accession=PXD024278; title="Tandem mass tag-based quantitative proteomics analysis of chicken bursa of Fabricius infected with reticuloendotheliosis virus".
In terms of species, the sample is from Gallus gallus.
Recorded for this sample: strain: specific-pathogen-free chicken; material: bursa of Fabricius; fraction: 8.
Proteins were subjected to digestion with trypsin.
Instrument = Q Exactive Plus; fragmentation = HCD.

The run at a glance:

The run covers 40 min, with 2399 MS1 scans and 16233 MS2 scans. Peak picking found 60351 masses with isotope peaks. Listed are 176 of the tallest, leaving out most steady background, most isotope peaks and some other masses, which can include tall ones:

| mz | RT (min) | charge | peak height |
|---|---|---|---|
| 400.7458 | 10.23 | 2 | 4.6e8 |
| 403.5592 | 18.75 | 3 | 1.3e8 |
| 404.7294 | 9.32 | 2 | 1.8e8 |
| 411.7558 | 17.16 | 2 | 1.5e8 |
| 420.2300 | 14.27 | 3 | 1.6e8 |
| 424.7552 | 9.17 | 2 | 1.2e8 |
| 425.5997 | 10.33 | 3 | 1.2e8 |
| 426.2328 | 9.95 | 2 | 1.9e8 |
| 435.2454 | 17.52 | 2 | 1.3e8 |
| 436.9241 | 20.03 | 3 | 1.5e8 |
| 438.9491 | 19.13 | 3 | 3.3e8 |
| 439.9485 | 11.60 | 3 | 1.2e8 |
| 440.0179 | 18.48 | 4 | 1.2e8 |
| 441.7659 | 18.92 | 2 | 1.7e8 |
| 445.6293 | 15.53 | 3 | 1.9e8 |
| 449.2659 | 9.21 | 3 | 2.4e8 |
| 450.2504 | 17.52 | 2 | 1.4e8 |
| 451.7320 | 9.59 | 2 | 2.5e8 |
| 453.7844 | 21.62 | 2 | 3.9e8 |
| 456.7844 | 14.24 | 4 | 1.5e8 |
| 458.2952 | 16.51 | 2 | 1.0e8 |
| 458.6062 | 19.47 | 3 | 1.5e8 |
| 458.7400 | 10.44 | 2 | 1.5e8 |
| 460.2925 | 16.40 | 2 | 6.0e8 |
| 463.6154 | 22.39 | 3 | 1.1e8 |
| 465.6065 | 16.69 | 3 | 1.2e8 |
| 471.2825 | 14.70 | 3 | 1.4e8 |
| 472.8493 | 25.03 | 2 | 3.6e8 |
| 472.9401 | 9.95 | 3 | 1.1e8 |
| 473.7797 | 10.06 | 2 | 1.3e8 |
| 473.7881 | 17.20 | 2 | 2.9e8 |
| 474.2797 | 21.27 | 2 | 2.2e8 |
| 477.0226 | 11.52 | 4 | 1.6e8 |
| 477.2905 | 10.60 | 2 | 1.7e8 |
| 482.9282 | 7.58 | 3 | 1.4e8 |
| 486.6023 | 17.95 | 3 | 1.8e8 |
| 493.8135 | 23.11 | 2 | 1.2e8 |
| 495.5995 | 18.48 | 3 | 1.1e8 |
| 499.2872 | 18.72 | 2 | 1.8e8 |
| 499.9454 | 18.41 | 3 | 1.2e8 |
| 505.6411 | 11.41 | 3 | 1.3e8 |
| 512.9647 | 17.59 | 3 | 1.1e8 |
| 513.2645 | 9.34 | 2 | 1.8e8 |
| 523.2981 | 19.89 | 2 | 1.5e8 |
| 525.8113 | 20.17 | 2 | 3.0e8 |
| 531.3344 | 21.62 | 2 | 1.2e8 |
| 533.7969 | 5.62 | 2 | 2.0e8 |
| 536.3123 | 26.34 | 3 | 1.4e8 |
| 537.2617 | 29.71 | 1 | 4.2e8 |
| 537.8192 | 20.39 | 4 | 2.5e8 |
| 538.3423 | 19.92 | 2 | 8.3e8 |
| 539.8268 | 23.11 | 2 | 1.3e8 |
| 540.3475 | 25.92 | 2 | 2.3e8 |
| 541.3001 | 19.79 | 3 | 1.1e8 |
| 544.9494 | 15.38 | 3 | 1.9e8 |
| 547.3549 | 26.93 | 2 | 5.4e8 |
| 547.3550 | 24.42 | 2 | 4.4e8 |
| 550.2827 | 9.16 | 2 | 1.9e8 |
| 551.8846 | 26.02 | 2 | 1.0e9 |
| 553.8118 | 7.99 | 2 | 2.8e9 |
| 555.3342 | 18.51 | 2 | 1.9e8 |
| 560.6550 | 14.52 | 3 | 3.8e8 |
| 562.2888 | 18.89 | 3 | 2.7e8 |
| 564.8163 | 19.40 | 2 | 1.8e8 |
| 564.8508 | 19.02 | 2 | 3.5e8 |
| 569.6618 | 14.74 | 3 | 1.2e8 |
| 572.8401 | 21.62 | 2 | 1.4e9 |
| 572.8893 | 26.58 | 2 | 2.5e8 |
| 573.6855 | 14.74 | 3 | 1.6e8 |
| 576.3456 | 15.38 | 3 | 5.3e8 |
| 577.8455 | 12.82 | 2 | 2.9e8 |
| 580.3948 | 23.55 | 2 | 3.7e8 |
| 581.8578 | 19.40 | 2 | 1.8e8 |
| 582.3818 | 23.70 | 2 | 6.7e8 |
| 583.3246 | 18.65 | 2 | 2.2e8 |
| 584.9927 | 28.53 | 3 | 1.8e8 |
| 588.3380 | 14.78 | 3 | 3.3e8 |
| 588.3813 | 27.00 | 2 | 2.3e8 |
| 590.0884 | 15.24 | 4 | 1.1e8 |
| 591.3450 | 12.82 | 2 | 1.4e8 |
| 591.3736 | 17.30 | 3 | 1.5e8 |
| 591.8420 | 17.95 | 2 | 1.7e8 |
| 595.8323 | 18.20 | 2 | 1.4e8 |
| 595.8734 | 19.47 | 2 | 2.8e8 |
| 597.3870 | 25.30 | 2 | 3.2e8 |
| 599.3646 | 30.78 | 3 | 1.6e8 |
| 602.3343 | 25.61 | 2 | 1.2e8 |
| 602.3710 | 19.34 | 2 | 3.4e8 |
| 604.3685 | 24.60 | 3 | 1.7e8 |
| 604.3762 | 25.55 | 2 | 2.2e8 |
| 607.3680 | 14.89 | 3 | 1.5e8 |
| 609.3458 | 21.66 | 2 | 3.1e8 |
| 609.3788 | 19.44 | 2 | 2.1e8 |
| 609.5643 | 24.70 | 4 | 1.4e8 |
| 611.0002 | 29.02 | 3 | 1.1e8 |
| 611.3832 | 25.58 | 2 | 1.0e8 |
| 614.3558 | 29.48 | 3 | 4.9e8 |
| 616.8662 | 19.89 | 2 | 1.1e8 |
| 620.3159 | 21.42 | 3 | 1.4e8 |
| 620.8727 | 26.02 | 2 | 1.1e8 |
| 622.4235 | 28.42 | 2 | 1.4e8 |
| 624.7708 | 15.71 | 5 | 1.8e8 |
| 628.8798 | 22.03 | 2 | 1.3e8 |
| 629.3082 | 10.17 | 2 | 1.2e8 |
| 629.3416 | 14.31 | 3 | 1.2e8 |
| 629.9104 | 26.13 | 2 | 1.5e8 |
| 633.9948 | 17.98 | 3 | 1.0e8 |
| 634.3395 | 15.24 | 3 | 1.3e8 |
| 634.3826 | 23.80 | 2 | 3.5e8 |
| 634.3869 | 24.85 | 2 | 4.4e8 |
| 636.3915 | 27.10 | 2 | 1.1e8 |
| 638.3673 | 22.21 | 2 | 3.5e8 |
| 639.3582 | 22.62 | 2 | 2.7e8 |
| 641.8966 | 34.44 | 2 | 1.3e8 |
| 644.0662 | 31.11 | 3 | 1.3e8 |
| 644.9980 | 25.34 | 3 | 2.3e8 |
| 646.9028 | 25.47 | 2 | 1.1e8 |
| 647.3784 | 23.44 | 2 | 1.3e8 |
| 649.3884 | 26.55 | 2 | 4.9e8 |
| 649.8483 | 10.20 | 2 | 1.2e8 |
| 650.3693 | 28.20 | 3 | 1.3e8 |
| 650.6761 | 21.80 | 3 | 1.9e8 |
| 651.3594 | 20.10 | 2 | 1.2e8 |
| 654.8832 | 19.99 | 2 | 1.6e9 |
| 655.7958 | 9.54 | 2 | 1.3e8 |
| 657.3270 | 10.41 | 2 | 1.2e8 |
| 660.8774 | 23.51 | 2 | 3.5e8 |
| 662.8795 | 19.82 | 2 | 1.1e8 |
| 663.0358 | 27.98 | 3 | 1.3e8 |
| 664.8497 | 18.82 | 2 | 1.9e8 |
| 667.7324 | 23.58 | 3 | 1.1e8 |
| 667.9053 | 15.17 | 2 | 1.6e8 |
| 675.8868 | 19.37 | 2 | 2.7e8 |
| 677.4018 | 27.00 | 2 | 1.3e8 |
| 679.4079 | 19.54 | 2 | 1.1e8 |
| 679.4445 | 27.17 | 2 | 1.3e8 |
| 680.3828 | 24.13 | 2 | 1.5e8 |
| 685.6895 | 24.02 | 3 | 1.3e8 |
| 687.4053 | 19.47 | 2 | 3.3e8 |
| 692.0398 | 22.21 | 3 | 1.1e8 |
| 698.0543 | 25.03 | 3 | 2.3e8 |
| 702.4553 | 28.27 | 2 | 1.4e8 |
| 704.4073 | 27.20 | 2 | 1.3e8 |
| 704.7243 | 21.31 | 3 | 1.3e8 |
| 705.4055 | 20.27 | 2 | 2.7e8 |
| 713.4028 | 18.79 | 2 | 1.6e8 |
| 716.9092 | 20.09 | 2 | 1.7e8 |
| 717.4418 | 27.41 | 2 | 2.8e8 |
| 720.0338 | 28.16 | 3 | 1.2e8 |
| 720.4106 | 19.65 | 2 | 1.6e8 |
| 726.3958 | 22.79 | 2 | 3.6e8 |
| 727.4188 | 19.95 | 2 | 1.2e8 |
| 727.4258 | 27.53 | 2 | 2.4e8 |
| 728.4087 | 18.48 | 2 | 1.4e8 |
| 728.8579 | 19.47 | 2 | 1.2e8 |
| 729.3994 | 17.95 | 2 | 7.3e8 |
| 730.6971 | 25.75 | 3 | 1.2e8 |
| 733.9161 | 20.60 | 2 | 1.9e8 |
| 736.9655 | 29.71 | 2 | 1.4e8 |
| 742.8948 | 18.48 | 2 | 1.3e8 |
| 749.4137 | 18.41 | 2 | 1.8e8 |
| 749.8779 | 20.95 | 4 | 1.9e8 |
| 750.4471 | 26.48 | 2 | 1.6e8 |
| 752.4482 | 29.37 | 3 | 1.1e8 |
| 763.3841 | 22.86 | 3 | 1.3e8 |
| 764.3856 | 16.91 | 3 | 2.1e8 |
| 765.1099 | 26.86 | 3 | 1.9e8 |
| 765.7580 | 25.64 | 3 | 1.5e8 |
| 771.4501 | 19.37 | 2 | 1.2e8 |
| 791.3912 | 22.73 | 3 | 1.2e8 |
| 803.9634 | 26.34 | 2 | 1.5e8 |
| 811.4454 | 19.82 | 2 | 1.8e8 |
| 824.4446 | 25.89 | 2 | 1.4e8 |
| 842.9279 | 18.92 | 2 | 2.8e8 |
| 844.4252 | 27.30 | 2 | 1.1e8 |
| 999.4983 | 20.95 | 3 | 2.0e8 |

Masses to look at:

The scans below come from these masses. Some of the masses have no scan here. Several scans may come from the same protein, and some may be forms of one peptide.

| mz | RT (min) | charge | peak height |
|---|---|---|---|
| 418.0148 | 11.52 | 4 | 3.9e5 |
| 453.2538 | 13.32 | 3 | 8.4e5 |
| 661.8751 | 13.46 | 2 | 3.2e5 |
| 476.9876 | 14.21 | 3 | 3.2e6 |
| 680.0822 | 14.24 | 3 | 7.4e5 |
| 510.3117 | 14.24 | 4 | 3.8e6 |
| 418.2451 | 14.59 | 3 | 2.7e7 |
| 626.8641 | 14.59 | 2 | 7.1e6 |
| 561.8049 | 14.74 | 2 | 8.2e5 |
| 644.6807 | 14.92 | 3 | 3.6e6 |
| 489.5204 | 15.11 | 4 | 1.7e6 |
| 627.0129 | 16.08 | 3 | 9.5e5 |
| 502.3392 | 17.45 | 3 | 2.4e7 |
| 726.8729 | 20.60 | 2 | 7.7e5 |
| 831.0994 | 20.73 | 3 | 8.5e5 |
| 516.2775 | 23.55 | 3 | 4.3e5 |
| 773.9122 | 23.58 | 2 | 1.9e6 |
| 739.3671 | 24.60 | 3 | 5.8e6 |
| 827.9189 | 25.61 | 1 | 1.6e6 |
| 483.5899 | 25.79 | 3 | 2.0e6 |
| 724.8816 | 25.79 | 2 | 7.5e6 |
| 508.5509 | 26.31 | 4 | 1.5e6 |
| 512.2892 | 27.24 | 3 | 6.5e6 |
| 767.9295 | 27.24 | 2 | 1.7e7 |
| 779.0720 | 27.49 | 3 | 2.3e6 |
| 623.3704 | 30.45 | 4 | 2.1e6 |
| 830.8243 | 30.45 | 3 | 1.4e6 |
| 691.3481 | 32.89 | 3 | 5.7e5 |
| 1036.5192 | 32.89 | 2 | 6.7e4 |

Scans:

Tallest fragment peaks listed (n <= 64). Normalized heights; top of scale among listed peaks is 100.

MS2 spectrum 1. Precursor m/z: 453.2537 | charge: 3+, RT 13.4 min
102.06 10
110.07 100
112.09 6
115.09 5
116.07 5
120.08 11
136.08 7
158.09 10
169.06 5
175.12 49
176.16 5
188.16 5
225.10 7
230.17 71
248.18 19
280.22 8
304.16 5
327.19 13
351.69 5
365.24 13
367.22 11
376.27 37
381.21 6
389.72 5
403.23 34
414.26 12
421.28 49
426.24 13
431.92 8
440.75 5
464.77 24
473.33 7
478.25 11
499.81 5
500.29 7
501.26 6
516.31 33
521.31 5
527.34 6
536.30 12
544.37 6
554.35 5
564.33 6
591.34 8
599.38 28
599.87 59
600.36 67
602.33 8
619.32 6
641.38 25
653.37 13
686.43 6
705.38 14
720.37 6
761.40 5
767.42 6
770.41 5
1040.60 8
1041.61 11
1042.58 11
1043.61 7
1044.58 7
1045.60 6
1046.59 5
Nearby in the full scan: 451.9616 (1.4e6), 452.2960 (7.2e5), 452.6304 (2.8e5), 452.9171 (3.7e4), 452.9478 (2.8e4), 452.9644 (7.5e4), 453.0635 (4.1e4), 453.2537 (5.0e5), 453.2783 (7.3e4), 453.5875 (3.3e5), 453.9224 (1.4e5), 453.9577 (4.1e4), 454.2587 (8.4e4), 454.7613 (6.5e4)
Best candidate: (tmt)-M(ox)TINHLVER
Reliability: 99%
Protein: SET binding factor 1 (SBF1, A0A8V0XVD2)
Peak identities: 102.06 (E immonium) | 110.07 (H immonium) | 112.09 (R-NH3 immonium) | 158.09 (y1-NH3) | 175.12 (y1) | 230.17 (whole tag) | 304.16 (y2) | 327.19 (y5(2+)) | 403.23 (y3) | 414.26 (b2-CH4SO) | 431.92 (prec-CH4SO(3+)) | 440.75 (y7(2+)) | 478.25 (b2) | 516.31 (y4) | 527.34 (b3-CH4SO) | 591.34 (b3) | 641.38 (b4-CH4SO) | 653.37 (y5) | 705.38 (b4) | 767.42 (y6)

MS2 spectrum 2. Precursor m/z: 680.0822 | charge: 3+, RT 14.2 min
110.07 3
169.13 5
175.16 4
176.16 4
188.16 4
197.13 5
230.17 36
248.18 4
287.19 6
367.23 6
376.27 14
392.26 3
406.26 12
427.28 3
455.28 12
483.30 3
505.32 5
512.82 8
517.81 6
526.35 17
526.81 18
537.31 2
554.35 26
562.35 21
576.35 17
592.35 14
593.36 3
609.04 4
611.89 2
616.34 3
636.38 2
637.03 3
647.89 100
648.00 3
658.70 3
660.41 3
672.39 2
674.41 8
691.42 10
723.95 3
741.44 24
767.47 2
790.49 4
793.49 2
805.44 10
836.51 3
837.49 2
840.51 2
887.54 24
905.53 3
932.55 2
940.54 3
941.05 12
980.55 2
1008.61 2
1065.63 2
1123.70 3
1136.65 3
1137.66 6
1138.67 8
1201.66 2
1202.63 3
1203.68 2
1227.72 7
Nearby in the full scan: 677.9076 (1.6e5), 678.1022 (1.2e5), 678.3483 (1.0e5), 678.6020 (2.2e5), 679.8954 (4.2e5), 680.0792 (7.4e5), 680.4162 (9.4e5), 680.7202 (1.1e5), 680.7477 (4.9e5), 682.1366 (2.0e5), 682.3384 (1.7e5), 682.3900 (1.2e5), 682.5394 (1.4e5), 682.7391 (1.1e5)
Best candidate: (tmt)-HSK(tmt)PGSVPVVSEK(tmt)
Reliability: 99%
Protein: DDB1- and CUL4-associated factor 13 (DCAF13, Q5ZLK1)
Peak identities: 110.07 (H immonium) | 230.17 (whole tag) | 367.23 (b1) | 376.27 (y1) | 406.26 (b3(2+)) | 483.30 (b5(2+)) | 505.32 (y2) | 517.81 (b6-H2O(2+)) | 526.81 (b6(2+)) | 537.31 (y8(2+)) | 576.35 (b7(2+)) | 592.35 (y3) | 674.41 (b9(2+)) | 691.42 (y4) | 723.95 (b10(2+)) | 767.47 (b11(2+)) | 790.49 (y5) | 793.49 (b3-H2O) | 836.51 (y12(2+)) | 887.54 (y6) | 1227.72 (y10)

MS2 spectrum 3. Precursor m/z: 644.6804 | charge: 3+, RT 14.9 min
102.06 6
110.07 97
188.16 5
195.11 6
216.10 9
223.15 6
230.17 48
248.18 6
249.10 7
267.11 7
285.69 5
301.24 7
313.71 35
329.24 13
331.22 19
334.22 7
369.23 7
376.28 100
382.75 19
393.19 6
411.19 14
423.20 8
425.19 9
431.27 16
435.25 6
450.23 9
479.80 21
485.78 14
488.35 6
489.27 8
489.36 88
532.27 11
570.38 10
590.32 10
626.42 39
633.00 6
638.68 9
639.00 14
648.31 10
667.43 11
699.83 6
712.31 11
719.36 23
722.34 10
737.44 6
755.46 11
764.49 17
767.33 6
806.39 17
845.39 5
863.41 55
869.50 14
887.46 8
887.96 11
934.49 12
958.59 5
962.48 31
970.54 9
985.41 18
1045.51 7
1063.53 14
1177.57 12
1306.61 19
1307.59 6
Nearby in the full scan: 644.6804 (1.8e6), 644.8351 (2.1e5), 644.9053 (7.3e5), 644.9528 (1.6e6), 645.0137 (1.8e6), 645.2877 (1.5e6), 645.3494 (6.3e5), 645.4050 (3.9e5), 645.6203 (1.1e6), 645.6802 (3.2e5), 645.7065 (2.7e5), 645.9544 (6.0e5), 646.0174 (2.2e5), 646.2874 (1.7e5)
Best candidate: (tmt)-VC(cam)TESGVTNEHLK(tmt)
Reliability: 99%
Protein: SET binding factor 1 (SBF1, A0A8V0XVD2)
Peak identities: 102.06 (E immonium) | 110.07 (H immonium) | 216.10 (internal-TN) | 230.17 (whole tag) | 249.10 (internal-EH-H2O) | 267.11 (internal-EH) | 301.24 (a1) | 313.71 (y3(2+)) | 329.24 (b1) | 369.23 (y4-H2O(2+)) | 376.28 (y1) | 435.25 (y5(2+)) | 485.78 (y6(2+)) | 489.27 (b2) | 489.36 (y2) | 590.32 (b3) | 626.42 (y3) | 638.68 (prec-H2O(3+)) | 639.00 (prec-NH3(3+)) | 719.36 (b4) | 722.34 (b11(2+)) | 737.44 (y4-H2O) | 755.46 (y4) | 806.39 (b5) | 845.39 (b6-H2O) | 863.41 (b6) | 869.50 (y5) | 934.49 (a7) | 962.48 (b7) | 970.54 (y6) | 1045.51 (b8-H2O) | 1063.53 (b8) | 1177.57 (b9) | 1306.61 (b10)

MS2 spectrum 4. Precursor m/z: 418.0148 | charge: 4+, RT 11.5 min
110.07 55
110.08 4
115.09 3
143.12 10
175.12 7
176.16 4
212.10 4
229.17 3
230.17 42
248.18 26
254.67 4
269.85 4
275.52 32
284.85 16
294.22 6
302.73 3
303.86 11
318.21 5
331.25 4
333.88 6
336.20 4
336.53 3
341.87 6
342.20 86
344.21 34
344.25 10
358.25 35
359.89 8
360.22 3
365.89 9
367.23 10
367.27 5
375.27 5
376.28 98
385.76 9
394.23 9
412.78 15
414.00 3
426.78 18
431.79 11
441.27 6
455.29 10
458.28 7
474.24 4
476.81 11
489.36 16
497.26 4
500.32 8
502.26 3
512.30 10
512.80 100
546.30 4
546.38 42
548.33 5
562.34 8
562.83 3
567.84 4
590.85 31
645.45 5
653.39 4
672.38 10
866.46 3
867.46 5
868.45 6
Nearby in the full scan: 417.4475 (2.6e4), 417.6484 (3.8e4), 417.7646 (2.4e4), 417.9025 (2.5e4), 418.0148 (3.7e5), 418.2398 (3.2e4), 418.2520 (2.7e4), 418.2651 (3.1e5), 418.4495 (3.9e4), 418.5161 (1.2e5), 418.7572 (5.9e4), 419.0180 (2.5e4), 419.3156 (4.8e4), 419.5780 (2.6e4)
Best candidate: (tmt)-K(tmt)QHGDVGLK(tmt)
Reliability: 99%
Protein: Bactericidal permeability-increasing protein (LOC419276, A0A8V0YPC7)
Peak identities: 110.07 (H immonium) | 230.17 (whole tag) | 284.85 (b3(3+)) | 294.22 (b1(2+)) | 303.86 (b4(3+)) | 342.20 (b5(3+)) | 358.25 (b2(2+)) | 376.28 (y1) | 394.23 (b7(3+)) | 426.78 (b3(2+)) | 455.29 (b4(2+)) | 489.36 (y2) | 512.80 (b5(2+)) | 546.38 (y3) | 590.85 (b7(2+)) | 645.45 (y4)

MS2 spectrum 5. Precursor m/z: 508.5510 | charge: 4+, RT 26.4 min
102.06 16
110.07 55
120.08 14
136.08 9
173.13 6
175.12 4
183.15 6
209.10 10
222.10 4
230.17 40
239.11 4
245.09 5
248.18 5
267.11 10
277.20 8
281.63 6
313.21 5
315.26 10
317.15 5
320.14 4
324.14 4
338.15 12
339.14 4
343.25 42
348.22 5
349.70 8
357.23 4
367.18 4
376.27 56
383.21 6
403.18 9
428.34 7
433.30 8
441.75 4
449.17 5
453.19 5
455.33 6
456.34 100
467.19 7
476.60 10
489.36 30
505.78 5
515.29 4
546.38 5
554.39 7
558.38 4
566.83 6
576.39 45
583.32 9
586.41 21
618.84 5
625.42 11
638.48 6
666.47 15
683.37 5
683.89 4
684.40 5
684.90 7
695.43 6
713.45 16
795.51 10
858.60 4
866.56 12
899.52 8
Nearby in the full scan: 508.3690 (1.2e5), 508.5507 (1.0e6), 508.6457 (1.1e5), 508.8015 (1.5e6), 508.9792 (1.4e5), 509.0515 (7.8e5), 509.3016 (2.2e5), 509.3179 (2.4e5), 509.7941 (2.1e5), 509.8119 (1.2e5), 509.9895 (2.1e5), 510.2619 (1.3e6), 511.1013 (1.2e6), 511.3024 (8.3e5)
Best candidate: (tmt)-LLPLEAHEWHSLK(tmt)
Reliability: 99%
Protein: Aprataxin and PNKP like factor (APLF, A0A8V0Z417)
Peak identities: 102.06 (E immonium) | 110.07 (H immonium) | 209.10 (internal-AH) | 230.17 (whole tag) | 239.11 (internal-HE-CO) | 267.11 (internal-HE) | 315.26 (a1) | 320.14 (internal-EAH-H2O) | 324.14 (internal-WH) | 338.15 (internal-EAH) | 343.25 (b1) | 348.22 (y4-H2O(2+)) | 357.23 (y4(2+)) | 376.27 (y1) | 428.34 (a2) | 441.75 (y5-NH3(2+)) | 453.19 (internal-HEW) | 456.34 (b2) | 467.19 (internal-EAHE) | 489.36 (y2) | 505.78 (y6-H2O(2+)) | 558.38 (y3-H2O) | 566.83 (b8(2+)) | 576.39 (y3) | 583.32 (y7(2+)) | 618.84 (y8(2+)) | 638.48 (a4) | 666.47 (b4) | 695.43 (y4-H2O) | 713.45 (y4) | 795.51 (b5) | 866.56 (b6) | 899.52 (y5)

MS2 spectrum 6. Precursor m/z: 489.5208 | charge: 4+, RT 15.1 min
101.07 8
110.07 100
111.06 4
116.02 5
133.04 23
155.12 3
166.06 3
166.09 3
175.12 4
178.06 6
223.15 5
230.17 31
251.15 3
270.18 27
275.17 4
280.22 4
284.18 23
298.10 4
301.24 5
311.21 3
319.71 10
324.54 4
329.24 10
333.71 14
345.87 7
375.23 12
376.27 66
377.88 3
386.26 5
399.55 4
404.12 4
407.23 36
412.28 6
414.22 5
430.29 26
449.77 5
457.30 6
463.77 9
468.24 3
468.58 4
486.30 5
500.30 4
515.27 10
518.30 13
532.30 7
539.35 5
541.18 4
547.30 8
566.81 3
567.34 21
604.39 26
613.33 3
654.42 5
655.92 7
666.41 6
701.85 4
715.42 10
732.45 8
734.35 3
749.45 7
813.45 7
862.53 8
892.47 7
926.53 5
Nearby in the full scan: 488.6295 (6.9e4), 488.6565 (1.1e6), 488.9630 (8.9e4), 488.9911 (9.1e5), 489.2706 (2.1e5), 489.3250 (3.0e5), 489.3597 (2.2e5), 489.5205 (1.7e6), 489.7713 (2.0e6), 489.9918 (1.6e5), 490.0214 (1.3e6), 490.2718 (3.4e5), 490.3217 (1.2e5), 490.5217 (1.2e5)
Best candidate: (tmt)-VTHVM(ox)IHC(cam)QDLK(tmt)
Reliability: 99%
Protein: Tyrosine-protein phosphatase non-receptor type 11 (PTPN11, Q90687)
Peak identities: 101.07 (Q immonium) | 110.07 (H immonium) | 133.04 (C(cam) immonium) | 223.15 (internal-IH-CO) | 230.17 (whole tag) | 251.15 (internal-IH) | 275.17 (b3-H2O(2+)) | 284.18 (b3(2+)) | 298.10 (internal-HC(cam)) | 301.24 (a1) | 329.24 (b1) | 333.71 (b4(2+)) | 376.27 (y1) | 404.12 (internal-C(cam)QD) | 407.23 (b5(2+)) | 412.28 (b2-H2O) | 430.29 (b2) | 463.77 (b6(2+)) | 515.27 (y6(2+)) | 532.30 (b7(2+)) | 539.35 (a3) | 541.18 (internal-HC(cam)QD) | 567.34 (b3) | 604.39 (y3) | 666.41 (b4) | 715.42 (y4-NH3) | 732.45 (y4) | 749.45 (b5-CH4SO) | 813.45 (b5) | 862.53 (b6-CH4SO) | 892.47 (y5) | 926.53 (b6)

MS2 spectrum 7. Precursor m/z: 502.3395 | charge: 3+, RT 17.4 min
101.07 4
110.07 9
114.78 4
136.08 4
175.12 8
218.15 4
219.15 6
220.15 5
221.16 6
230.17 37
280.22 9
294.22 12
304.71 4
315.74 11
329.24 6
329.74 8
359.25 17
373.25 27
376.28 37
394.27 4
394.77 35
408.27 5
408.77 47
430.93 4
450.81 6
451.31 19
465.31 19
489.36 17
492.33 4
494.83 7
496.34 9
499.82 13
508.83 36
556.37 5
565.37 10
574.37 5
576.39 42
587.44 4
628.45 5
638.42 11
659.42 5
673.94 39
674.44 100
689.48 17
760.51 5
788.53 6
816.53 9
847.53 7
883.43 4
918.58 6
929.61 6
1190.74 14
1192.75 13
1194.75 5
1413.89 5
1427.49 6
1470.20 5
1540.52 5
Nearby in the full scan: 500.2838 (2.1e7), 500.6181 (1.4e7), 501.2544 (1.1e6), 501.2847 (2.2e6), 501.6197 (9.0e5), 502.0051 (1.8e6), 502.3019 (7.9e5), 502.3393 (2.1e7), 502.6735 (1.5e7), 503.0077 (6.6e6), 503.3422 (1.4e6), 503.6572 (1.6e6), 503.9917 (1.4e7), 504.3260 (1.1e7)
Best candidate: (tmt)-K(tmt)ASAISIK(tmt)
Reliability: 99%
Protein: PEST proteolytic signal-containing nuclear protein (PCNP, F1NMQ3)
Peak identities: 230.17 (whole tag) | 294.22 (b1(2+)) | 329.74 (b2(2+)) | 359.25 (y1-NH3) | 373.25 (b3(2+)) | 376.28 (y1) | 408.77 (b4(2+)) | 465.31 (b5(2+)) | 489.36 (y2) | 496.34 (prec-H2O(3+)) | 499.82 (b6-H2O(2+)) | 508.83 (b6(2+)) | 556.37 (b7-H2O(2+)) | 565.37 (b7(2+)) | 576.39 (y3) | 587.44 (b1) | 689.48 (y4) | 760.51 (y5) | 788.53 (a4) | 816.53 (b4) | 918.58 (y7) | 929.61 (b5)

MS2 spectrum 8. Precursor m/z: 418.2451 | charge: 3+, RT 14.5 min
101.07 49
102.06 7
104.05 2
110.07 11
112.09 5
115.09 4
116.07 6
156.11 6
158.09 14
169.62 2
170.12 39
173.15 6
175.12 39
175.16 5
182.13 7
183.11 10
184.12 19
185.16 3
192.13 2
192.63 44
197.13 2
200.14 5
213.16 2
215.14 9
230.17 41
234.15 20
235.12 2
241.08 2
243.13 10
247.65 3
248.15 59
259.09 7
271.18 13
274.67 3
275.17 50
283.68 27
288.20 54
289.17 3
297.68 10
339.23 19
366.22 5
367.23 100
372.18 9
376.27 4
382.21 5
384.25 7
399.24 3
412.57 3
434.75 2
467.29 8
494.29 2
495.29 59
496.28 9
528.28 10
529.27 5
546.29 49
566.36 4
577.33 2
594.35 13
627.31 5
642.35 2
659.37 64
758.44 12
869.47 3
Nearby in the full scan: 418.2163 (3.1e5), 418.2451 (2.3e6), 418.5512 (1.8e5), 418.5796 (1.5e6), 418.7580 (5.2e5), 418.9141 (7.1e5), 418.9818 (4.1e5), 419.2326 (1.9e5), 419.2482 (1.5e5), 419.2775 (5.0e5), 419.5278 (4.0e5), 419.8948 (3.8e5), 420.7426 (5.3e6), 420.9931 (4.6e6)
Best candidate: (tmt)-HQVLEELR
Reliability: 99%
Protein: Histamine N-methyltransferase (HNMT, A0A8V0XW64)
Peak identities: 101.07 (Q immonium) | 102.06 (E immonium) | 110.07 (H immonium) | 112.09 (R-NH3 immonium) | 158.09 (y1-NH3) | 175.12 (y1) | 184.12 (b1(2+)) | 185.16 (internal-VL-CO) | 213.16 (internal-VL) | 215.14 (internal-LE-CO) | 230.17 (whole tag) | 241.08 (internal-EE-H2O) | 243.13 (internal-LE) | 248.15 (b2(2+)) | 259.09 (internal-EE) | 271.18 (y2-NH3) | 288.20 (y2) | 289.17 (b3-NH3(2+)) | 297.68 (b3(2+)) | 339.23 (a1) | 367.23 (b1) | 372.18 (internal-LEE) | 399.24 (y3-H2O) | 412.57 (prec-NH3(3+)) | 434.75 (y7-H2O(2+)) | 467.29 (a2) | 495.29 (b2) | 528.28 (y4-H2O) | 529.27 (y4-NH3) | 546.29 (y4) | 566.36 (a3) | 577.33 (b3-NH3) | 594.35 (b3) | 642.35 (y5-NH3) | 659.37 (y5) | 758.44 (y6) | 869.47 (y7-NH3)

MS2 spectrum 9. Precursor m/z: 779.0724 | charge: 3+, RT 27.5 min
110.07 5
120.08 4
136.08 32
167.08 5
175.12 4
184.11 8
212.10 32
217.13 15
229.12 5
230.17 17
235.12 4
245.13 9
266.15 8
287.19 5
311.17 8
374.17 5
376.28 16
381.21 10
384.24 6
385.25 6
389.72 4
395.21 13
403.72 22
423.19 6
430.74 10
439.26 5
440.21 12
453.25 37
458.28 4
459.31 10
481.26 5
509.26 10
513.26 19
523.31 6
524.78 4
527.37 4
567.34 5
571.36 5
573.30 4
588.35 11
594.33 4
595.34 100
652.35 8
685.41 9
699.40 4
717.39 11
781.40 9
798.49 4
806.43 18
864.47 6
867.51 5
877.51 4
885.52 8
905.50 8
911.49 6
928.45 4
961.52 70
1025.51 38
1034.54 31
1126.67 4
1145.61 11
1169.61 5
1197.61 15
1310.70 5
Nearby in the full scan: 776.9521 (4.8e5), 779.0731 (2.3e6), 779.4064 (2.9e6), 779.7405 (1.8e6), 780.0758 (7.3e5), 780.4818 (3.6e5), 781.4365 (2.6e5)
Best candidate: (tmt)-GPPNPNVEYIPFEEM(ox)K(tmt)
Reliability: 99%
Protein: Serine/threonine-protein phosphatase 4 regulatory subunit 2 (PPP4R2, Q5ZMU6)
Peak identities: 120.08 (F immonium) | 136.08 (Y immonium) | 184.11 (internal-PN-CO) | 212.10 (internal-PN) | 217.13 (internal-PF-CO) | 229.12 (internal-VE) | 230.17 (whole tag) | 245.13 (internal-PF) | 287.19 (b1) | 311.17 (internal-PNV) | 374.17 (internal-PFE) | 376.28 (y1) | 384.24 (b2) | 440.21 (internal-PNVE) | 459.31 (y2-CH4SO) | 481.26 (y6-CH4SO(2+)) | 513.26 (y6(2+)) | 523.31 (y2) | 567.34 (a4) | 588.35 (y3-CH4SO) | 595.34 (b4) | 652.35 (y3) | 717.39 (y4-CH4SO) | 781.40 (y4) | 806.43 (b6) | 864.47 (y5-CH4SO) | 877.51 (a7) | 905.50 (b7) | 961.52 (y6-CH4SO) | 1025.51 (y6) | 1034.54 (b8) | 1169.61 (a9) | 1197.61 (b9) | 1310.70 (b10)
Another precursor seems to contribute: (tmt)-DLLNLSLQPHM(ox)EQSVPLR/3 at m/z 779.09, with 175.12 (y1) | 385.25 (y3) | 458.28 (b2) | 571.36 (b3) | 685.41 (b4) | 798.49 (b5) | 885.52 (b6) | 1126.67 (b8)

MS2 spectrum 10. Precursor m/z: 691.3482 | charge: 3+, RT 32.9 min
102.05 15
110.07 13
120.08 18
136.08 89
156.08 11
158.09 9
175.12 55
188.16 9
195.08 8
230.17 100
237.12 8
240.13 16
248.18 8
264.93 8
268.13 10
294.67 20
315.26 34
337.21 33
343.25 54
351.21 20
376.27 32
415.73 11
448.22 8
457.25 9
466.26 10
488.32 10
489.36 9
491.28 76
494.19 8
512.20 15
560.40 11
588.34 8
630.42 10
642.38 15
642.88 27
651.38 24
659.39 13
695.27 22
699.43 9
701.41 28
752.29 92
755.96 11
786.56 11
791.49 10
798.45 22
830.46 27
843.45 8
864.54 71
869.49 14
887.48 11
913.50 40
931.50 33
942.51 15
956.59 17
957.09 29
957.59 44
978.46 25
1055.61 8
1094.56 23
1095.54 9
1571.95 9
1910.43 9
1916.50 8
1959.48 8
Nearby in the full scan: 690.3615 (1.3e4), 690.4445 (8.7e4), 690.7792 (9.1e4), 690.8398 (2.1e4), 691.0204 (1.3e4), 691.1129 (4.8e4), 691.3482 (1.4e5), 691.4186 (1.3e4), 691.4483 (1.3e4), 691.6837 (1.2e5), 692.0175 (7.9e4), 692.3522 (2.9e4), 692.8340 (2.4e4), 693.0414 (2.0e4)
Best candidate: (tmt)-FNPIETYLLGSC(cam)ASDR
Reliability: 99%
Protein: DDB1- and CUL4-associated factor 13 (DCAF13, Q5ZLK1)
Peak identities: 102.05 (E immonium) | 120.08 (F immonium) | 136.08 (Y immonium) | 158.09 (y1-NH3) | 175.12 (y1) | 230.17 (whole tag) | 448.22 (y4) | 491.28 (b2) | 588.34 (b3) | 695.27 (y6) | 701.41 (b4) | 752.29 (y7) | 830.46 (b5) | 913.50 (b6-H2O) | 931.50 (b6) | 978.46 (y9) | 1094.56 (b7)

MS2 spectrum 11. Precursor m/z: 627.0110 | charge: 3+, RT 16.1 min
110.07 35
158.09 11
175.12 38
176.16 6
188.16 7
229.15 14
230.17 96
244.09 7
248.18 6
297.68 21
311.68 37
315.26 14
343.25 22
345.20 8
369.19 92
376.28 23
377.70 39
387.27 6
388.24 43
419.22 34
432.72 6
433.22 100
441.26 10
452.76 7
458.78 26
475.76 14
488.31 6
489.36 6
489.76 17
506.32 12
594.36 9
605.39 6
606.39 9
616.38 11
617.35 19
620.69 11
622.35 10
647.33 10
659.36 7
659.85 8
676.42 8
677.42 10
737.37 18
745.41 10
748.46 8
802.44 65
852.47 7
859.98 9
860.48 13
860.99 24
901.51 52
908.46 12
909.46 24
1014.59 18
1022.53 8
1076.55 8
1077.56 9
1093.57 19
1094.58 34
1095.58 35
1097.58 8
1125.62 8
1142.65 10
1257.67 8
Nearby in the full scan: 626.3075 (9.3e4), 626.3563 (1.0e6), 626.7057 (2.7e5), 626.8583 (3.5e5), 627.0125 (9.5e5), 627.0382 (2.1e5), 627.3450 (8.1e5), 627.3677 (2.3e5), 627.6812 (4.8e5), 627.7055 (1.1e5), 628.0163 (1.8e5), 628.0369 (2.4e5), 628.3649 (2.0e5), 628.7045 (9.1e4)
Best candidate: (tmt)-GTPHDQLVGEQTVIR
Reliability: 99%
Protein: a variant or close relative of SET binding factor 1 (SBF1, A0A8V0XVD2)
Peak identities: 110.07 (H immonium) | 158.09 (y1-NH3) | 175.12 (y1) | 230.17 (whole tag) | 244.09 (internal-DQ) | 311.68 (b4(2+)) | 369.19 (b5(2+)) | 387.27 (y3) | 388.24 (b2) | 433.22 (b6(2+)) | 488.31 (y4) | 489.76 (b7(2+)) | 594.36 (a4) | 616.38 (y5) | 622.35 (b4) | 737.37 (b5) | 745.41 (y6) | 802.44 (y7) | 901.51 (y8) | 1014.59 (y9) | 1125.62 (y10-NH3) | 1142.65 (y10) | 1257.67 (y11)

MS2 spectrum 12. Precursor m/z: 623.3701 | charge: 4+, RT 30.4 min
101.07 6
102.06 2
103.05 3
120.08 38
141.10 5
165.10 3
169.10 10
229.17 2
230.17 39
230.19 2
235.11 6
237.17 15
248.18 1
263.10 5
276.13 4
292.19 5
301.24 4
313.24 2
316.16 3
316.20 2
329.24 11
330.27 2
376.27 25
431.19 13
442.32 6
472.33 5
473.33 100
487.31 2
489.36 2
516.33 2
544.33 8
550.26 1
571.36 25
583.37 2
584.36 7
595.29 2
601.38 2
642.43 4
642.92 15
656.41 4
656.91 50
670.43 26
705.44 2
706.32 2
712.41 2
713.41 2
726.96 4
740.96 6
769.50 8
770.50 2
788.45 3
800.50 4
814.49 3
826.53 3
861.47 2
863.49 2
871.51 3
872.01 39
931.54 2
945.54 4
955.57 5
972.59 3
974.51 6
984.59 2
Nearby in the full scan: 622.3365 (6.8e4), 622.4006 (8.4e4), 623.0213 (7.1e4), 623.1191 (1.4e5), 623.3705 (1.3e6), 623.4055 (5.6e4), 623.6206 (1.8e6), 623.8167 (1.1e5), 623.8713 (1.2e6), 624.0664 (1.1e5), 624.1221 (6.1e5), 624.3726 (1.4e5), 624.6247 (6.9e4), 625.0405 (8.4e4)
Best candidate: (tmt)-VLEVVGEK(tmt)PAFDFQPK(tmt)
Reliability: 99%
Protein: Serine--tRNA ligase, mitochondrial (SARS2, A0A8V0Y8M6)
Peak identities: 101.07 (Q immonium) | 102.06 (E immonium) | 120.08 (F immonium) | 141.10 (internal-PA-CO) | 169.10 (internal-PA) | 230.17 (whole tag) | 235.11 (internal-FD-CO) | 237.17 (y2(2+)) | 263.10 (internal-FD) | 276.13 (internal-FQ) | 301.24 (a1) | 316.16 (internal-PAF) | 329.24 (b1) | 376.27 (y1) | 431.19 (internal-PAFD) | 442.32 (b2) | 473.33 (y2) | 487.31 (internal-EK(tmt)) | 544.33 (internal-GEK(tmt)) | 571.36 (b3) | 583.37 (y3-H2O) | 584.36 (y3-NH3) | 601.38 (y3) | 642.43 (a4) | 656.91 (b8(2+)) | 670.43 (b4) | 705.44 (b9(2+)) | 706.32 (internal-PAFDFQ) | 740.96 (b10(2+)) | 769.50 (b5) | 814.49 (b11(2+)) | 861.47 (y11(2+)) | 872.01 (b12(2+)) | 945.54 (b13(2+)) | 955.57 (b7)

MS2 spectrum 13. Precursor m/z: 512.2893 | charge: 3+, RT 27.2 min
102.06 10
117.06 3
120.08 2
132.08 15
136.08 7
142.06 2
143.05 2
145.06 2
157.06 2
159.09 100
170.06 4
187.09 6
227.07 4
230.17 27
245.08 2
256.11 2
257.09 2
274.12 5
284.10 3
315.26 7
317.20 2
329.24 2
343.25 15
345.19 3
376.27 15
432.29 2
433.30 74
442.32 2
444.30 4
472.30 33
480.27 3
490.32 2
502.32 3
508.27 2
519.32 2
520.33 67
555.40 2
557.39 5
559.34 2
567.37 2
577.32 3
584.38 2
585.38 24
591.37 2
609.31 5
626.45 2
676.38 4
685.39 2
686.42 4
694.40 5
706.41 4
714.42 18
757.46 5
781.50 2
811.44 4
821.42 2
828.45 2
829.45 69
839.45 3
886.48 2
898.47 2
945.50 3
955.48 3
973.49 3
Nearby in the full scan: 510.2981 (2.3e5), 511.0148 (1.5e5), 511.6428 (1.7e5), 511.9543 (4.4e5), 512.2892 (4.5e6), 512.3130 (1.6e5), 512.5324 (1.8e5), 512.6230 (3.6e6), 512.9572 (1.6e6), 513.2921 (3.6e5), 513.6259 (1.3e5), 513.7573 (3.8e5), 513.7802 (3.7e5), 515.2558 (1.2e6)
Best candidate: (tmt)-IELEDWSGK(tmt)
Reliability: 99%
Protein: Fibrinogen gamma chain (O93568)
Peak identities: 102.06 (E immonium) | 145.06 (internal-SG) | 159.09 (W immonium) | 227.07 (internal-ED-H2O) | 230.17 (whole tag) | 245.08 (internal-ED) | 256.11 (internal-WS-H2O) | 274.12 (internal-WS) | 315.26 (a1) | 343.25 (b1) | 345.19 (y4-NH3(2+)) | 376.27 (y1) | 433.30 (y2) | 444.30 (a2) | 472.30 (b2) | 502.32 (y3-H2O) | 520.33 (y3) | 557.39 (a3) | 567.37 (b3-H2O) | 585.38 (b3) | 686.42 (a4) | 706.41 (y4) | 714.42 (b4) | 811.44 (b5-H2O) | 829.45 (b5)

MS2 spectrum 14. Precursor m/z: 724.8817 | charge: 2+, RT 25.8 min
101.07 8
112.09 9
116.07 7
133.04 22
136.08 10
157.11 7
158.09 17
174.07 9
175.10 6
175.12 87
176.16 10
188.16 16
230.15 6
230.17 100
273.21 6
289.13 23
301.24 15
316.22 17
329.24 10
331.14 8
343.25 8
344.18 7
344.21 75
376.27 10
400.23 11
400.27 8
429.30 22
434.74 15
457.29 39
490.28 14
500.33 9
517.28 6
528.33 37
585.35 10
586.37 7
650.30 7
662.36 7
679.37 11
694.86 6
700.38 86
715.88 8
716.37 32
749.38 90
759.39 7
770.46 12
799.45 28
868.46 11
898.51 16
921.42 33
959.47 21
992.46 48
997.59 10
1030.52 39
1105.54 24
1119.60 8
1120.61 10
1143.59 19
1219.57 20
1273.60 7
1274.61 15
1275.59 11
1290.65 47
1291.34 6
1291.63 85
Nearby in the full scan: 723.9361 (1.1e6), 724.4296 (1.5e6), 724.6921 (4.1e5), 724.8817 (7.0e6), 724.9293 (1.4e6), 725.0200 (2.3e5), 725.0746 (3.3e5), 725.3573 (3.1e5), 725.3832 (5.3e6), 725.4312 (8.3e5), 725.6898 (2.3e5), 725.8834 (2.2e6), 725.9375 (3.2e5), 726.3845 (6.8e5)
Best candidate: (tmt)-NLAGDVC(cam)AIMR
Reliability: 99%
Protein: SWI/SNF related BAF chromatin remodeling complex subunit C2 (SMARCC2, A0A8V1A2V3)
Peak identities: 112.09 (R-NH3 immonium) | 133.04 (C(cam) immonium) | 157.11 (y1-H2O) | 158.09 (y1-NH3) | 175.12 (y1) | 230.17 (whole tag) | 289.13 (y2-NH3) | 316.22 (a1) | 331.14 (internal-VC(cam)A) | 344.21 (b1) | 429.30 (a2) | 457.29 (b2) | 490.28 (y4) | 500.33 (a3) | 528.33 (b3) | 585.35 (b4) | 650.30 (y5) | 700.38 (b5) | 715.88 (prec-H2O(2+)) | 716.37 (prec-NH3(2+)) | 749.38 (y6) | 799.45 (b6) | 921.42 (y8) | 959.47 (b7) | 992.46 (y9) | 1030.52 (b8) | 1105.54 (y10) | 1143.59 (b9)

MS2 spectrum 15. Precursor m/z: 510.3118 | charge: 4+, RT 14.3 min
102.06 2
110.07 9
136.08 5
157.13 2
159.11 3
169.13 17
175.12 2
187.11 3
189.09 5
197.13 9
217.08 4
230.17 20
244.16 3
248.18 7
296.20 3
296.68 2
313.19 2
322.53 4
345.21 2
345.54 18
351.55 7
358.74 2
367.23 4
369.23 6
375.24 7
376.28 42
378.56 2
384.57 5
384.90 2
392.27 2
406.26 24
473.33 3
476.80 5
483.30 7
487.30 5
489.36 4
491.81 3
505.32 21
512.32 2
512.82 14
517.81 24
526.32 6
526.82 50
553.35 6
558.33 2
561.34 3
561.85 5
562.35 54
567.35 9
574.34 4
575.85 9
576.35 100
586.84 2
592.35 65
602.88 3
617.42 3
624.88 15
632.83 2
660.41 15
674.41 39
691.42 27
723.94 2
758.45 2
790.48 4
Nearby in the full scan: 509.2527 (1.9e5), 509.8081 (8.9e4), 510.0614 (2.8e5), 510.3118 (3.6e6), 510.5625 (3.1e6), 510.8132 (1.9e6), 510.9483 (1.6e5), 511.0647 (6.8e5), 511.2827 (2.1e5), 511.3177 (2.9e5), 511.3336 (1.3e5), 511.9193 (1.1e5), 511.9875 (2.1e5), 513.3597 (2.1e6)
Same neutral mass as scan 2, in a different charge state and at about the same time. Shared peaks include that scan's b7(2+), b9(2+), b10(2+), y1, y2, y3, y4 and y5.
Best candidate: (tmt)-HSK(tmt)PGSVPVVSEK(tmt)
Reliability: 99%
Protein: DDB1- and CUL4-associated factor 13 (DCAF13, Q5ZLK1)
Peak identities: 102.06 (E immonium) | 110.07 (H immonium) | 159.11 (internal-SV-CO) | 169.13 (internal-VP-CO) | 187.11 (internal-SV) | 189.09 (internal-SE-CO) | 197.13 (internal-VP) | 217.08 (internal-SE) | 230.17 (whole tag) | 244.16 (y2-H2O(2+)) | 296.20 (internal-VPV) | 296.68 (y3(2+)) | 322.53 (b5(3+)) | 351.55 (b6(3+)) | 367.23 (b1) | 376.28 (y1) | 384.57 (b7(3+)) | 406.26 (b3(2+)) | 483.30 (b5(2+)) | 487.30 (y2-H2O) | 505.32 (y2) | 517.81 (b6-H2O(2+)) | 526.82 (b6(2+)) | 567.35 (b7-H2O(2+)) | 574.34 (y3-H2O) | 576.35 (b7(2+)) | 592.35 (y3) | 624.88 (b8(2+)) | 674.41 (b9(2+)) | 691.42 (y4) | 723.94 (b10(2+)) | 758.45 (b11-H2O(2+)) | 790.48 (y5)

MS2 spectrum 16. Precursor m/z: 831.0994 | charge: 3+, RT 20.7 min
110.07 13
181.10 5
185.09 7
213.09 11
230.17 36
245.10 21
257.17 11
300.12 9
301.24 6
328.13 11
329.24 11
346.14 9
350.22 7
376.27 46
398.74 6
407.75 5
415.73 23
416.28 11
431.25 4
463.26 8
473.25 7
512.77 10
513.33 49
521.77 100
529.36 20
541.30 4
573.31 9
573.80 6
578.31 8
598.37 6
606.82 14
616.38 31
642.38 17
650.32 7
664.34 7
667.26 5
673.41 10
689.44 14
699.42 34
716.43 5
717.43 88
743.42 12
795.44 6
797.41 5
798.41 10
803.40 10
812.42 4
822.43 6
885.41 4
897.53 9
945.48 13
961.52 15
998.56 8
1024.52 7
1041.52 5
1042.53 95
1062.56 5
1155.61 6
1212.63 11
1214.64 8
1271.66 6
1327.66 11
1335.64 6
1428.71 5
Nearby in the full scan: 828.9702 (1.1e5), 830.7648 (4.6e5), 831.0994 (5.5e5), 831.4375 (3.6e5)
Best candidate: (tmt)-VSLSTPM(ox)TTN(deam)GLPDSTEHK(tmt) isolated at M+1
Reliability: 90%
Protein: Serine/threonine-protein phosphatase 4 regulatory subunit 2 (PPP4R2, Q5ZMU6)
Peak identities: 110.07 (H immonium) | 185.09 (internal-PD-CO) | 213.09 (internal-PD) | 230.17 (whole tag) | 245.10 (internal-PM(ox)) | 257.17 (y2(2+)) | 300.12 (internal-PDS) | 301.24 (a1) | 328.13 (internal-TPM(ox)-H2O) | 329.24 (b1) | 346.14 (internal-TPM(ox)) | 376.27 (y1) | 415.73 (y5(2+)) | 473.25 (y6(2+)) | 512.77 (y7-H2O(2+)) | 513.33 (y2) | 521.77 (y7(2+)) | 529.36 (b3) | 578.31 (y8(2+)) | 598.37 (b4-H2O) | 606.82 (y9(2+)) | 616.38 (b4) | 642.38 (y3) | 664.34 (y10(2+)) | 667.26 (internal-PDSTEH) | 689.44 (a5) | 699.42 (b5-H2O) | 717.43 (b5) | 743.42 (y4) | 945.48 (y6) | 961.52 (b7) | 1024.52 (y7-H2O) | 1042.53 (y7) | 1062.56 (b8) | 1155.61 (y8) | 1212.63 (y9) | 1214.64 (b10-CH4SO) | 1271.66 (b11-CH4SO) | 1327.66 (y10) | 1335.64 (b11) | 1428.71 (y11)

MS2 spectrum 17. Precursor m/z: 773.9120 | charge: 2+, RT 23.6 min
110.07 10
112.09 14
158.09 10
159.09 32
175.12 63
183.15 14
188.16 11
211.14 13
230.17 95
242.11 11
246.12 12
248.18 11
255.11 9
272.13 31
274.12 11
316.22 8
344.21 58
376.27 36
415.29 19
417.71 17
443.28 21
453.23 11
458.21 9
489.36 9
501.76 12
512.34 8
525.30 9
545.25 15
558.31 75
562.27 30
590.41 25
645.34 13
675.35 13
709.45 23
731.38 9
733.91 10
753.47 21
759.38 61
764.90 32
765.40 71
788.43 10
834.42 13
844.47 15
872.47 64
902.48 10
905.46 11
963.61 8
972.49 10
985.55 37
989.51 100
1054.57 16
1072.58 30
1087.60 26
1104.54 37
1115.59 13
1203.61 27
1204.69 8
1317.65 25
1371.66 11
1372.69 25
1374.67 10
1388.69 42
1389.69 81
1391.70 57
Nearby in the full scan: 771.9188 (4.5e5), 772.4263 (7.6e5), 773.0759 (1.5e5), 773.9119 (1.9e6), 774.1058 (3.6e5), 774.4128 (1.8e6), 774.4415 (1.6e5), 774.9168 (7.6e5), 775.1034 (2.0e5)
Best candidate: (tmt)-NVDSNLISWNR
Reliability: 99%
Protein: Pachytene checkpoint protein 2 homolog (TRIP13, E1C6Q1)
Peak identities: 112.09 (R-NH3 immonium) | 158.09 (y1-NH3) | 159.09 (W immonium) | 175.12 (y1) | 230.17 (whole tag) | 246.12 (internal-SW-CO) | 272.13 (y2-NH3) | 274.12 (internal-SW) | 316.22 (a1) | 344.21 (b1) | 415.29 (a2) | 443.28 (b2) | 458.21 (y3-NH3) | 545.25 (y4-NH3) | 558.31 (b3) | 562.27 (y4) | 645.34 (b4) | 675.35 (y5) | 731.38 (a5) | 759.38 (b5) | 764.90 (prec-H2O(2+)) | 765.40 (prec-NH3(2+)) | 788.43 (y6) | 844.47 (a6) | 872.47 (b6) | 902.48 (y7) | 972.49 (y8-NH3) | 985.55 (b7) | 989.51 (y8) | 1054.57 (b8-H2O) | 1072.58 (b8) | 1104.54 (y9) | 1203.61 (y10) | 1372.69 (b10)

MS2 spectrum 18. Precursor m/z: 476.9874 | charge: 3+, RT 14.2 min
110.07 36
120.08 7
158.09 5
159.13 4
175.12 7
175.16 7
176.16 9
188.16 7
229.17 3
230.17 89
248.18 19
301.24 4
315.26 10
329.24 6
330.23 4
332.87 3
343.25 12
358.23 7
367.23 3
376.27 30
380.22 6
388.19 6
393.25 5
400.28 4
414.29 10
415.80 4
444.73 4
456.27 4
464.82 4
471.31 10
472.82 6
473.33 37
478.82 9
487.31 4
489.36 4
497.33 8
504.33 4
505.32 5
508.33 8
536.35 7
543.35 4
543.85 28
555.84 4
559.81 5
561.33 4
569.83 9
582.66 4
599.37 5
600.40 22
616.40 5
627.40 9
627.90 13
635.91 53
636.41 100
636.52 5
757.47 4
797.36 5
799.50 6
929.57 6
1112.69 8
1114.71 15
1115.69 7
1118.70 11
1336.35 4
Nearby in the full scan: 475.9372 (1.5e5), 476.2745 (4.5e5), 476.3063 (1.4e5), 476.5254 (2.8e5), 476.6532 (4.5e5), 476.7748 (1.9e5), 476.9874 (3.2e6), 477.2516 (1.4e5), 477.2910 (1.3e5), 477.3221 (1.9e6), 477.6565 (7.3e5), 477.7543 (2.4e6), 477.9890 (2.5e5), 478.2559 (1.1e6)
Best candidate: (tmt)-LAANK(tmt)PK(tmt)
Reliability: 99%
Protein: PEST proteolytic signal-containing nuclear protein (PCNP, F1NMQ3)
Peak identities: 230.17 (whole tag) | 315.26 (a1) | 343.25 (b1) | 376.27 (y1) | 414.29 (b2) | 415.80 (y3(2+)) | 471.31 (prec-NH3(3+)) | 472.82 (y4(2+)) | 473.33 (y2) | 478.82 (b5(2+)) | 508.33 (y5(2+)) | 543.85 (y6(2+)) | 599.37 (b4)

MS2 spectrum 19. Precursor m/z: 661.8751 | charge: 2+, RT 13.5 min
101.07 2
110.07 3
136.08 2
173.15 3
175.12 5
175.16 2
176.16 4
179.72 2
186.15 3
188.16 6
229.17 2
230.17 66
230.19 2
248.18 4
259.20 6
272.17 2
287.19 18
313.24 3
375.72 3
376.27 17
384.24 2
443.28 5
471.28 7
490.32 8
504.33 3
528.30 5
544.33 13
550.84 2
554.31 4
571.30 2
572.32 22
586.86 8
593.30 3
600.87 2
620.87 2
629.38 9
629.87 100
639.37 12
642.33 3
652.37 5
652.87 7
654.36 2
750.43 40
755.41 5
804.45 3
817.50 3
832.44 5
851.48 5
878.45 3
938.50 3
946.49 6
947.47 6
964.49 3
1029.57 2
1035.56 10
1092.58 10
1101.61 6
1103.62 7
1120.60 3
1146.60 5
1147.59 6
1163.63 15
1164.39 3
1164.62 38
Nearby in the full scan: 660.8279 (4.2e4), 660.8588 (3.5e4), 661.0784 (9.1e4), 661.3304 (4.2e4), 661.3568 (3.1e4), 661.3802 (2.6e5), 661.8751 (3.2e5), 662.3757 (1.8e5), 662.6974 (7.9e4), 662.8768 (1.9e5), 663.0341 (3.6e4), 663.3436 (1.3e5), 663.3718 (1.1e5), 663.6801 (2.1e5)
Best candidate: (tmt)-GPSTPYNK(tmt) isolated at M+1
Reliability: 90%
Protein: SWI/SNF related BAF chromatin remodeling complex subunit C2 (SMARCC2, A0A8V1A2V3)
Peak identities: 136.08 (Y immonium) | 230.17 (whole tag) | 259.20 (a1) | 287.19 (b1) | 375.72 (y4(2+)) | 376.27 (y1) | 384.24 (b2) | 443.28 (a3) | 471.28 (b3) | 490.32 (y2) | 544.33 (a4) | 554.31 (b4-H2O) | 572.32 (b4) | 652.37 (prec-H2O(2+)) | 652.87 (prec-NH3(2+)) | 750.43 (y4) | 804.45 (a6) | 832.44 (b6) | 851.48 (y5) | 938.50 (y6) | 1035.56 (y7)

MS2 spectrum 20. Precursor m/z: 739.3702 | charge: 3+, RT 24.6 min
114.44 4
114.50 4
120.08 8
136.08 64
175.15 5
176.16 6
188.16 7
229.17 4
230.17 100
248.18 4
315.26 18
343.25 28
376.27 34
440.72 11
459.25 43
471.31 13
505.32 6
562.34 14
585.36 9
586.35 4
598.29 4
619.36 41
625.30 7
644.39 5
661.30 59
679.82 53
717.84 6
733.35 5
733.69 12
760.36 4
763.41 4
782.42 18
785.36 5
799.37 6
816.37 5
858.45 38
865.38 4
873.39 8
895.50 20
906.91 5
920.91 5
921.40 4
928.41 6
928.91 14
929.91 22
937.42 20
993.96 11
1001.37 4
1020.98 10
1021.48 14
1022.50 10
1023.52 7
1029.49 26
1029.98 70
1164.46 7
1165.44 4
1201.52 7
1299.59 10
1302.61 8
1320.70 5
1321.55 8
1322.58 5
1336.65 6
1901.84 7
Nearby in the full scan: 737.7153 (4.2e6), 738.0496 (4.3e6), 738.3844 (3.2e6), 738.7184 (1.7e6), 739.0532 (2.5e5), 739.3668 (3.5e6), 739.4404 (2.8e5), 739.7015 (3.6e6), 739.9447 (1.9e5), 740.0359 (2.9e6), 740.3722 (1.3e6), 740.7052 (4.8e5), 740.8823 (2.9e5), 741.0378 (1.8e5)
Best candidate: none found

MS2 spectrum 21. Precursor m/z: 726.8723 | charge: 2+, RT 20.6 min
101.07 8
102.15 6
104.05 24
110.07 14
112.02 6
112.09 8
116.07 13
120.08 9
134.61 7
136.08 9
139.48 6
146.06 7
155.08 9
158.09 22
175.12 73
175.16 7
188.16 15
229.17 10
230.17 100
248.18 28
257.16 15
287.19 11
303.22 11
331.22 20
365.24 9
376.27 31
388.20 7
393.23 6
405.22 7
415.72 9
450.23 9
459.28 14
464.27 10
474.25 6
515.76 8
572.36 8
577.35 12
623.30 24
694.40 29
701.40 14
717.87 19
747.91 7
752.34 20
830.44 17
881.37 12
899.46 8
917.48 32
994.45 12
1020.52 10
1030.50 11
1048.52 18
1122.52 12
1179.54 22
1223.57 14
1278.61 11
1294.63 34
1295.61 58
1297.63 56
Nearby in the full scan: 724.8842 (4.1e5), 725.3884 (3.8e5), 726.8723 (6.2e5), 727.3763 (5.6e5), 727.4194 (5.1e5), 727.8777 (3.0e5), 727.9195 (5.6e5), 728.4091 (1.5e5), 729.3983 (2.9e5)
Best candidate: (tmt)-TQLEESMMVR
Reliability: 99%
Protein: Neuroguidin (LOC100857859, A0A8V0XM85)
Peak identities: 101.07 (Q immonium) | 104.05 (M immonium) | 112.09 (R-NH3 immonium) | 158.09 (y1-NH3) | 175.12 (y1) | 230.17 (whole tag) | 257.16 (y2-NH3) | 303.22 (a1) | 331.22 (b1) | 388.20 (y3-NH3) | 405.22 (y3) | 459.28 (b2) | 572.36 (b3) | 623.30 (y5) | 701.40 (b4) | 717.87 (prec-H2O(2+)) | 752.34 (y6) | 830.44 (b5) | 881.37 (y7) | 899.46 (b6-H2O) | 917.48 (b6) | 994.45 (y8) | 1020.52 (a7) | 1030.50 (b7-H2O) | 1048.52 (b7) | 1122.52 (y9) | 1179.54 (b8) | 1278.61 (b9)

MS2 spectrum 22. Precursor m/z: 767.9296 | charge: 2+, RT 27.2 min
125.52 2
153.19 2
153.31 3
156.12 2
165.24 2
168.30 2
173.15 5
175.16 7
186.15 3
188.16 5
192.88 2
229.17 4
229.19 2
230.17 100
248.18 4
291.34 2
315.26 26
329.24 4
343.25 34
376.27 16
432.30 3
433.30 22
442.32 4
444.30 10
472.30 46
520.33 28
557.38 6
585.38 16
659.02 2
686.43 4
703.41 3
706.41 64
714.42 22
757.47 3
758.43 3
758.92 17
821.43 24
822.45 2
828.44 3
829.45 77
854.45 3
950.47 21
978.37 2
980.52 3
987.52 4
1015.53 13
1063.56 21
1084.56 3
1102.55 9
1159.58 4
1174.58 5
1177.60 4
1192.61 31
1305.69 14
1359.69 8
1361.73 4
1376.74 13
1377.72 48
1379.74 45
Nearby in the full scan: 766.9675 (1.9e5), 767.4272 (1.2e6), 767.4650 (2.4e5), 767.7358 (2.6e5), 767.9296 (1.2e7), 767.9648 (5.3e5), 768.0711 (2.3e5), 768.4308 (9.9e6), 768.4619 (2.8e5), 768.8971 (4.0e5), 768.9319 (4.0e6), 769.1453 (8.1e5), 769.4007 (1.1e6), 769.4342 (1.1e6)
Same neutral mass as scan 13, at another charge and at about the same time. The peaks in common include that scan's b2, b3, b4, b5, y1, y2, y3 and y4.
Best candidate: (tmt)-IELEDWSGK(tmt)
Reliability: 99%
Protein: Fibrinogen gamma chain (O93568)
Peak identities: 230.17 (whole tag) | 315.26 (a1) | 343.25 (b1) | 376.27 (y1) | 433.30 (y2) | 444.30 (a2) | 472.30 (b2) | 520.33 (y3) | 557.38 (a3) | 585.38 (b3) | 686.43 (a4) | 706.41 (y4) | 714.42 (b4) | 758.92 (prec-H2O(2+)) | 821.43 (y5) | 829.45 (b5) | 950.47 (y6) | 1015.53 (b6) | 1063.56 (y7) | 1102.55 (b7) | 1159.58 (b8) | 1174.58 (y8-H2O) | 1192.61 (y8)

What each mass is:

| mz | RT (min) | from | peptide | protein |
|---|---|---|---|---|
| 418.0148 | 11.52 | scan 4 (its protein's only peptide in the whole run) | (tmt)-K(tmt)QHGDVGLK(tmt) | Bactericidal permeability-increasing protein (A0A8V0YPC7) (rests on one peptide) |
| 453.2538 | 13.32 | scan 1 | (tmt)-M(ox)TINHLVER | SBF1 |
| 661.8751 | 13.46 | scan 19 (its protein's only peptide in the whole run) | (tmt)-GPSTPYNK(tmt) isolated at M+1 | SMARCC2 (rests on one peptide) |
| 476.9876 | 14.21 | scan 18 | (tmt)-LAANK(tmt)PK(tmt) | PCNP |
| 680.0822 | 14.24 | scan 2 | (tmt)-HSK(tmt)PGSVPVVSEK(tmt) | DCAF13 |
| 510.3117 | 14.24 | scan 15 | (tmt)-HSK(tmt)PGSVPVVSEK(tmt) | DCAF13 |
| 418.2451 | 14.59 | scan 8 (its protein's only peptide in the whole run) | (tmt)-HQVLEELR | HNMT (rests on one peptide) |
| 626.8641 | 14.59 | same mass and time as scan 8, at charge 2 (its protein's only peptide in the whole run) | (tmt)-HQVLEELR | HNMT (rests on one peptide) |
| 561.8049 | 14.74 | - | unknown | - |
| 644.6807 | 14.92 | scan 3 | (tmt)-VC(cam)TESGVTNEHLK(tmt) | SBF1 |
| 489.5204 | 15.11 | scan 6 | (tmt)-VTHVM(ox)IHC(cam)QDLK(tmt) | PTPN11 |
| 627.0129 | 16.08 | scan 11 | (tmt)-GTPHDQLVGEQTVIR | a variant or close relative of SBF1 |
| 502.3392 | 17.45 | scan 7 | (tmt)-K(tmt)ASAISIK(tmt) | PCNP |
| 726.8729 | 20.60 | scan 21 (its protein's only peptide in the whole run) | (tmt)-TQLEESMMVR | Neuroguidin (A0A8V0XM85) (rests on one peptide) |
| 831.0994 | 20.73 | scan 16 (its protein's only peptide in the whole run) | (tmt)-VSLSTPM(ox)TTN(deam)GLPDSTEHK(tmt) isolated at M+1 | PPP4R2 (rests on one peptide) |
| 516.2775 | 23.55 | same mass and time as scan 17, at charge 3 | (tmt)-NVDSNLISWNR | TRIP13 |
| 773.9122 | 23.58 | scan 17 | (tmt)-NVDSNLISWNR | TRIP13 |
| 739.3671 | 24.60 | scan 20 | unknown | - |
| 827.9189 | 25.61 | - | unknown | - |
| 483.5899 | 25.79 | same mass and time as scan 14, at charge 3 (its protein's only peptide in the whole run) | (tmt)-NLAGDVC(cam)AIMR | SMARCC2 (rests on one peptide) |
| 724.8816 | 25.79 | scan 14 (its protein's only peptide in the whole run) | (tmt)-NLAGDVC(cam)AIMR | SMARCC2 (rests on one peptide) |
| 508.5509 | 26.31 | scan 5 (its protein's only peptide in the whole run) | (tmt)-LLPLEAHEWHSLK(tmt) | APLF (rests on one peptide) |
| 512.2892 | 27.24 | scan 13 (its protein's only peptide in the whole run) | (tmt)-IELEDWSGK(tmt) | Fibrinogen gamma chain (O93568) (rests on one peptide) |
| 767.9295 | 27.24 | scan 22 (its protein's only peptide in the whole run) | (tmt)-IELEDWSGK(tmt) | Fibrinogen gamma chain (O93568) (rests on one peptide) |
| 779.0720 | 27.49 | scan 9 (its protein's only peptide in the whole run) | (tmt)-GPPNPNVEYIPFEEM(ox)K(tmt) | PPP4R2 (rests on one peptide) |
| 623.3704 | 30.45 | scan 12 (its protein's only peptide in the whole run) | (tmt)-VLEVVGEK(tmt)PAFDFQPK(tmt) | SARS2 (rests on one peptide) |
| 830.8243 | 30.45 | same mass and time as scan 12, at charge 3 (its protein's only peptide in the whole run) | (tmt)-VLEVVGEK(tmt)PAFDFQPK(tmt) | SARS2 (rests on one peptide) |
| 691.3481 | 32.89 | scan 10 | (tmt)-FNPIETYLLGSC(cam)ASDR | DCAF13 |
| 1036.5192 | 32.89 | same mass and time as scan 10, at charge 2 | (tmt)-FNPIETYLLGSC(cam)ASDR | DCAF13 |

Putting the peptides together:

- Scans 1, 3 and 11: 3 peptides of SET binding factor 1 (SBF1, A0A8V0XVD2) or of its close relatives.
- Scans 2, 10 and 15: 2 peptides of DDB1- and CUL4-associated factor 13 (DCAF13, Q5ZLK1). These scans cover residues 204-219 and 424-436 of its 445 residues.
- Scans 7 and 18: 2 peptides of PEST proteolytic signal-containing nuclear protein (PCNP, F1NMQ3). These scans cover residues 81-95 of its 178 residues.
- Scans 9 and 16: 2 peptides of Serine/threonine-protein phosphatase 4 regulatory subunit 2 (PPP4R2, Q5ZMU6). These scans cover residues 69-84 and 182-200 of its 405 residues.
- Scans 14 and 19: 2 peptides of SWI/SNF related BAF chromatin remodeling complex subunit C2 (SMARCC2, A0A8V1A2V3). These scans cover residues 319-326 and 489-499 of its 1220 residues.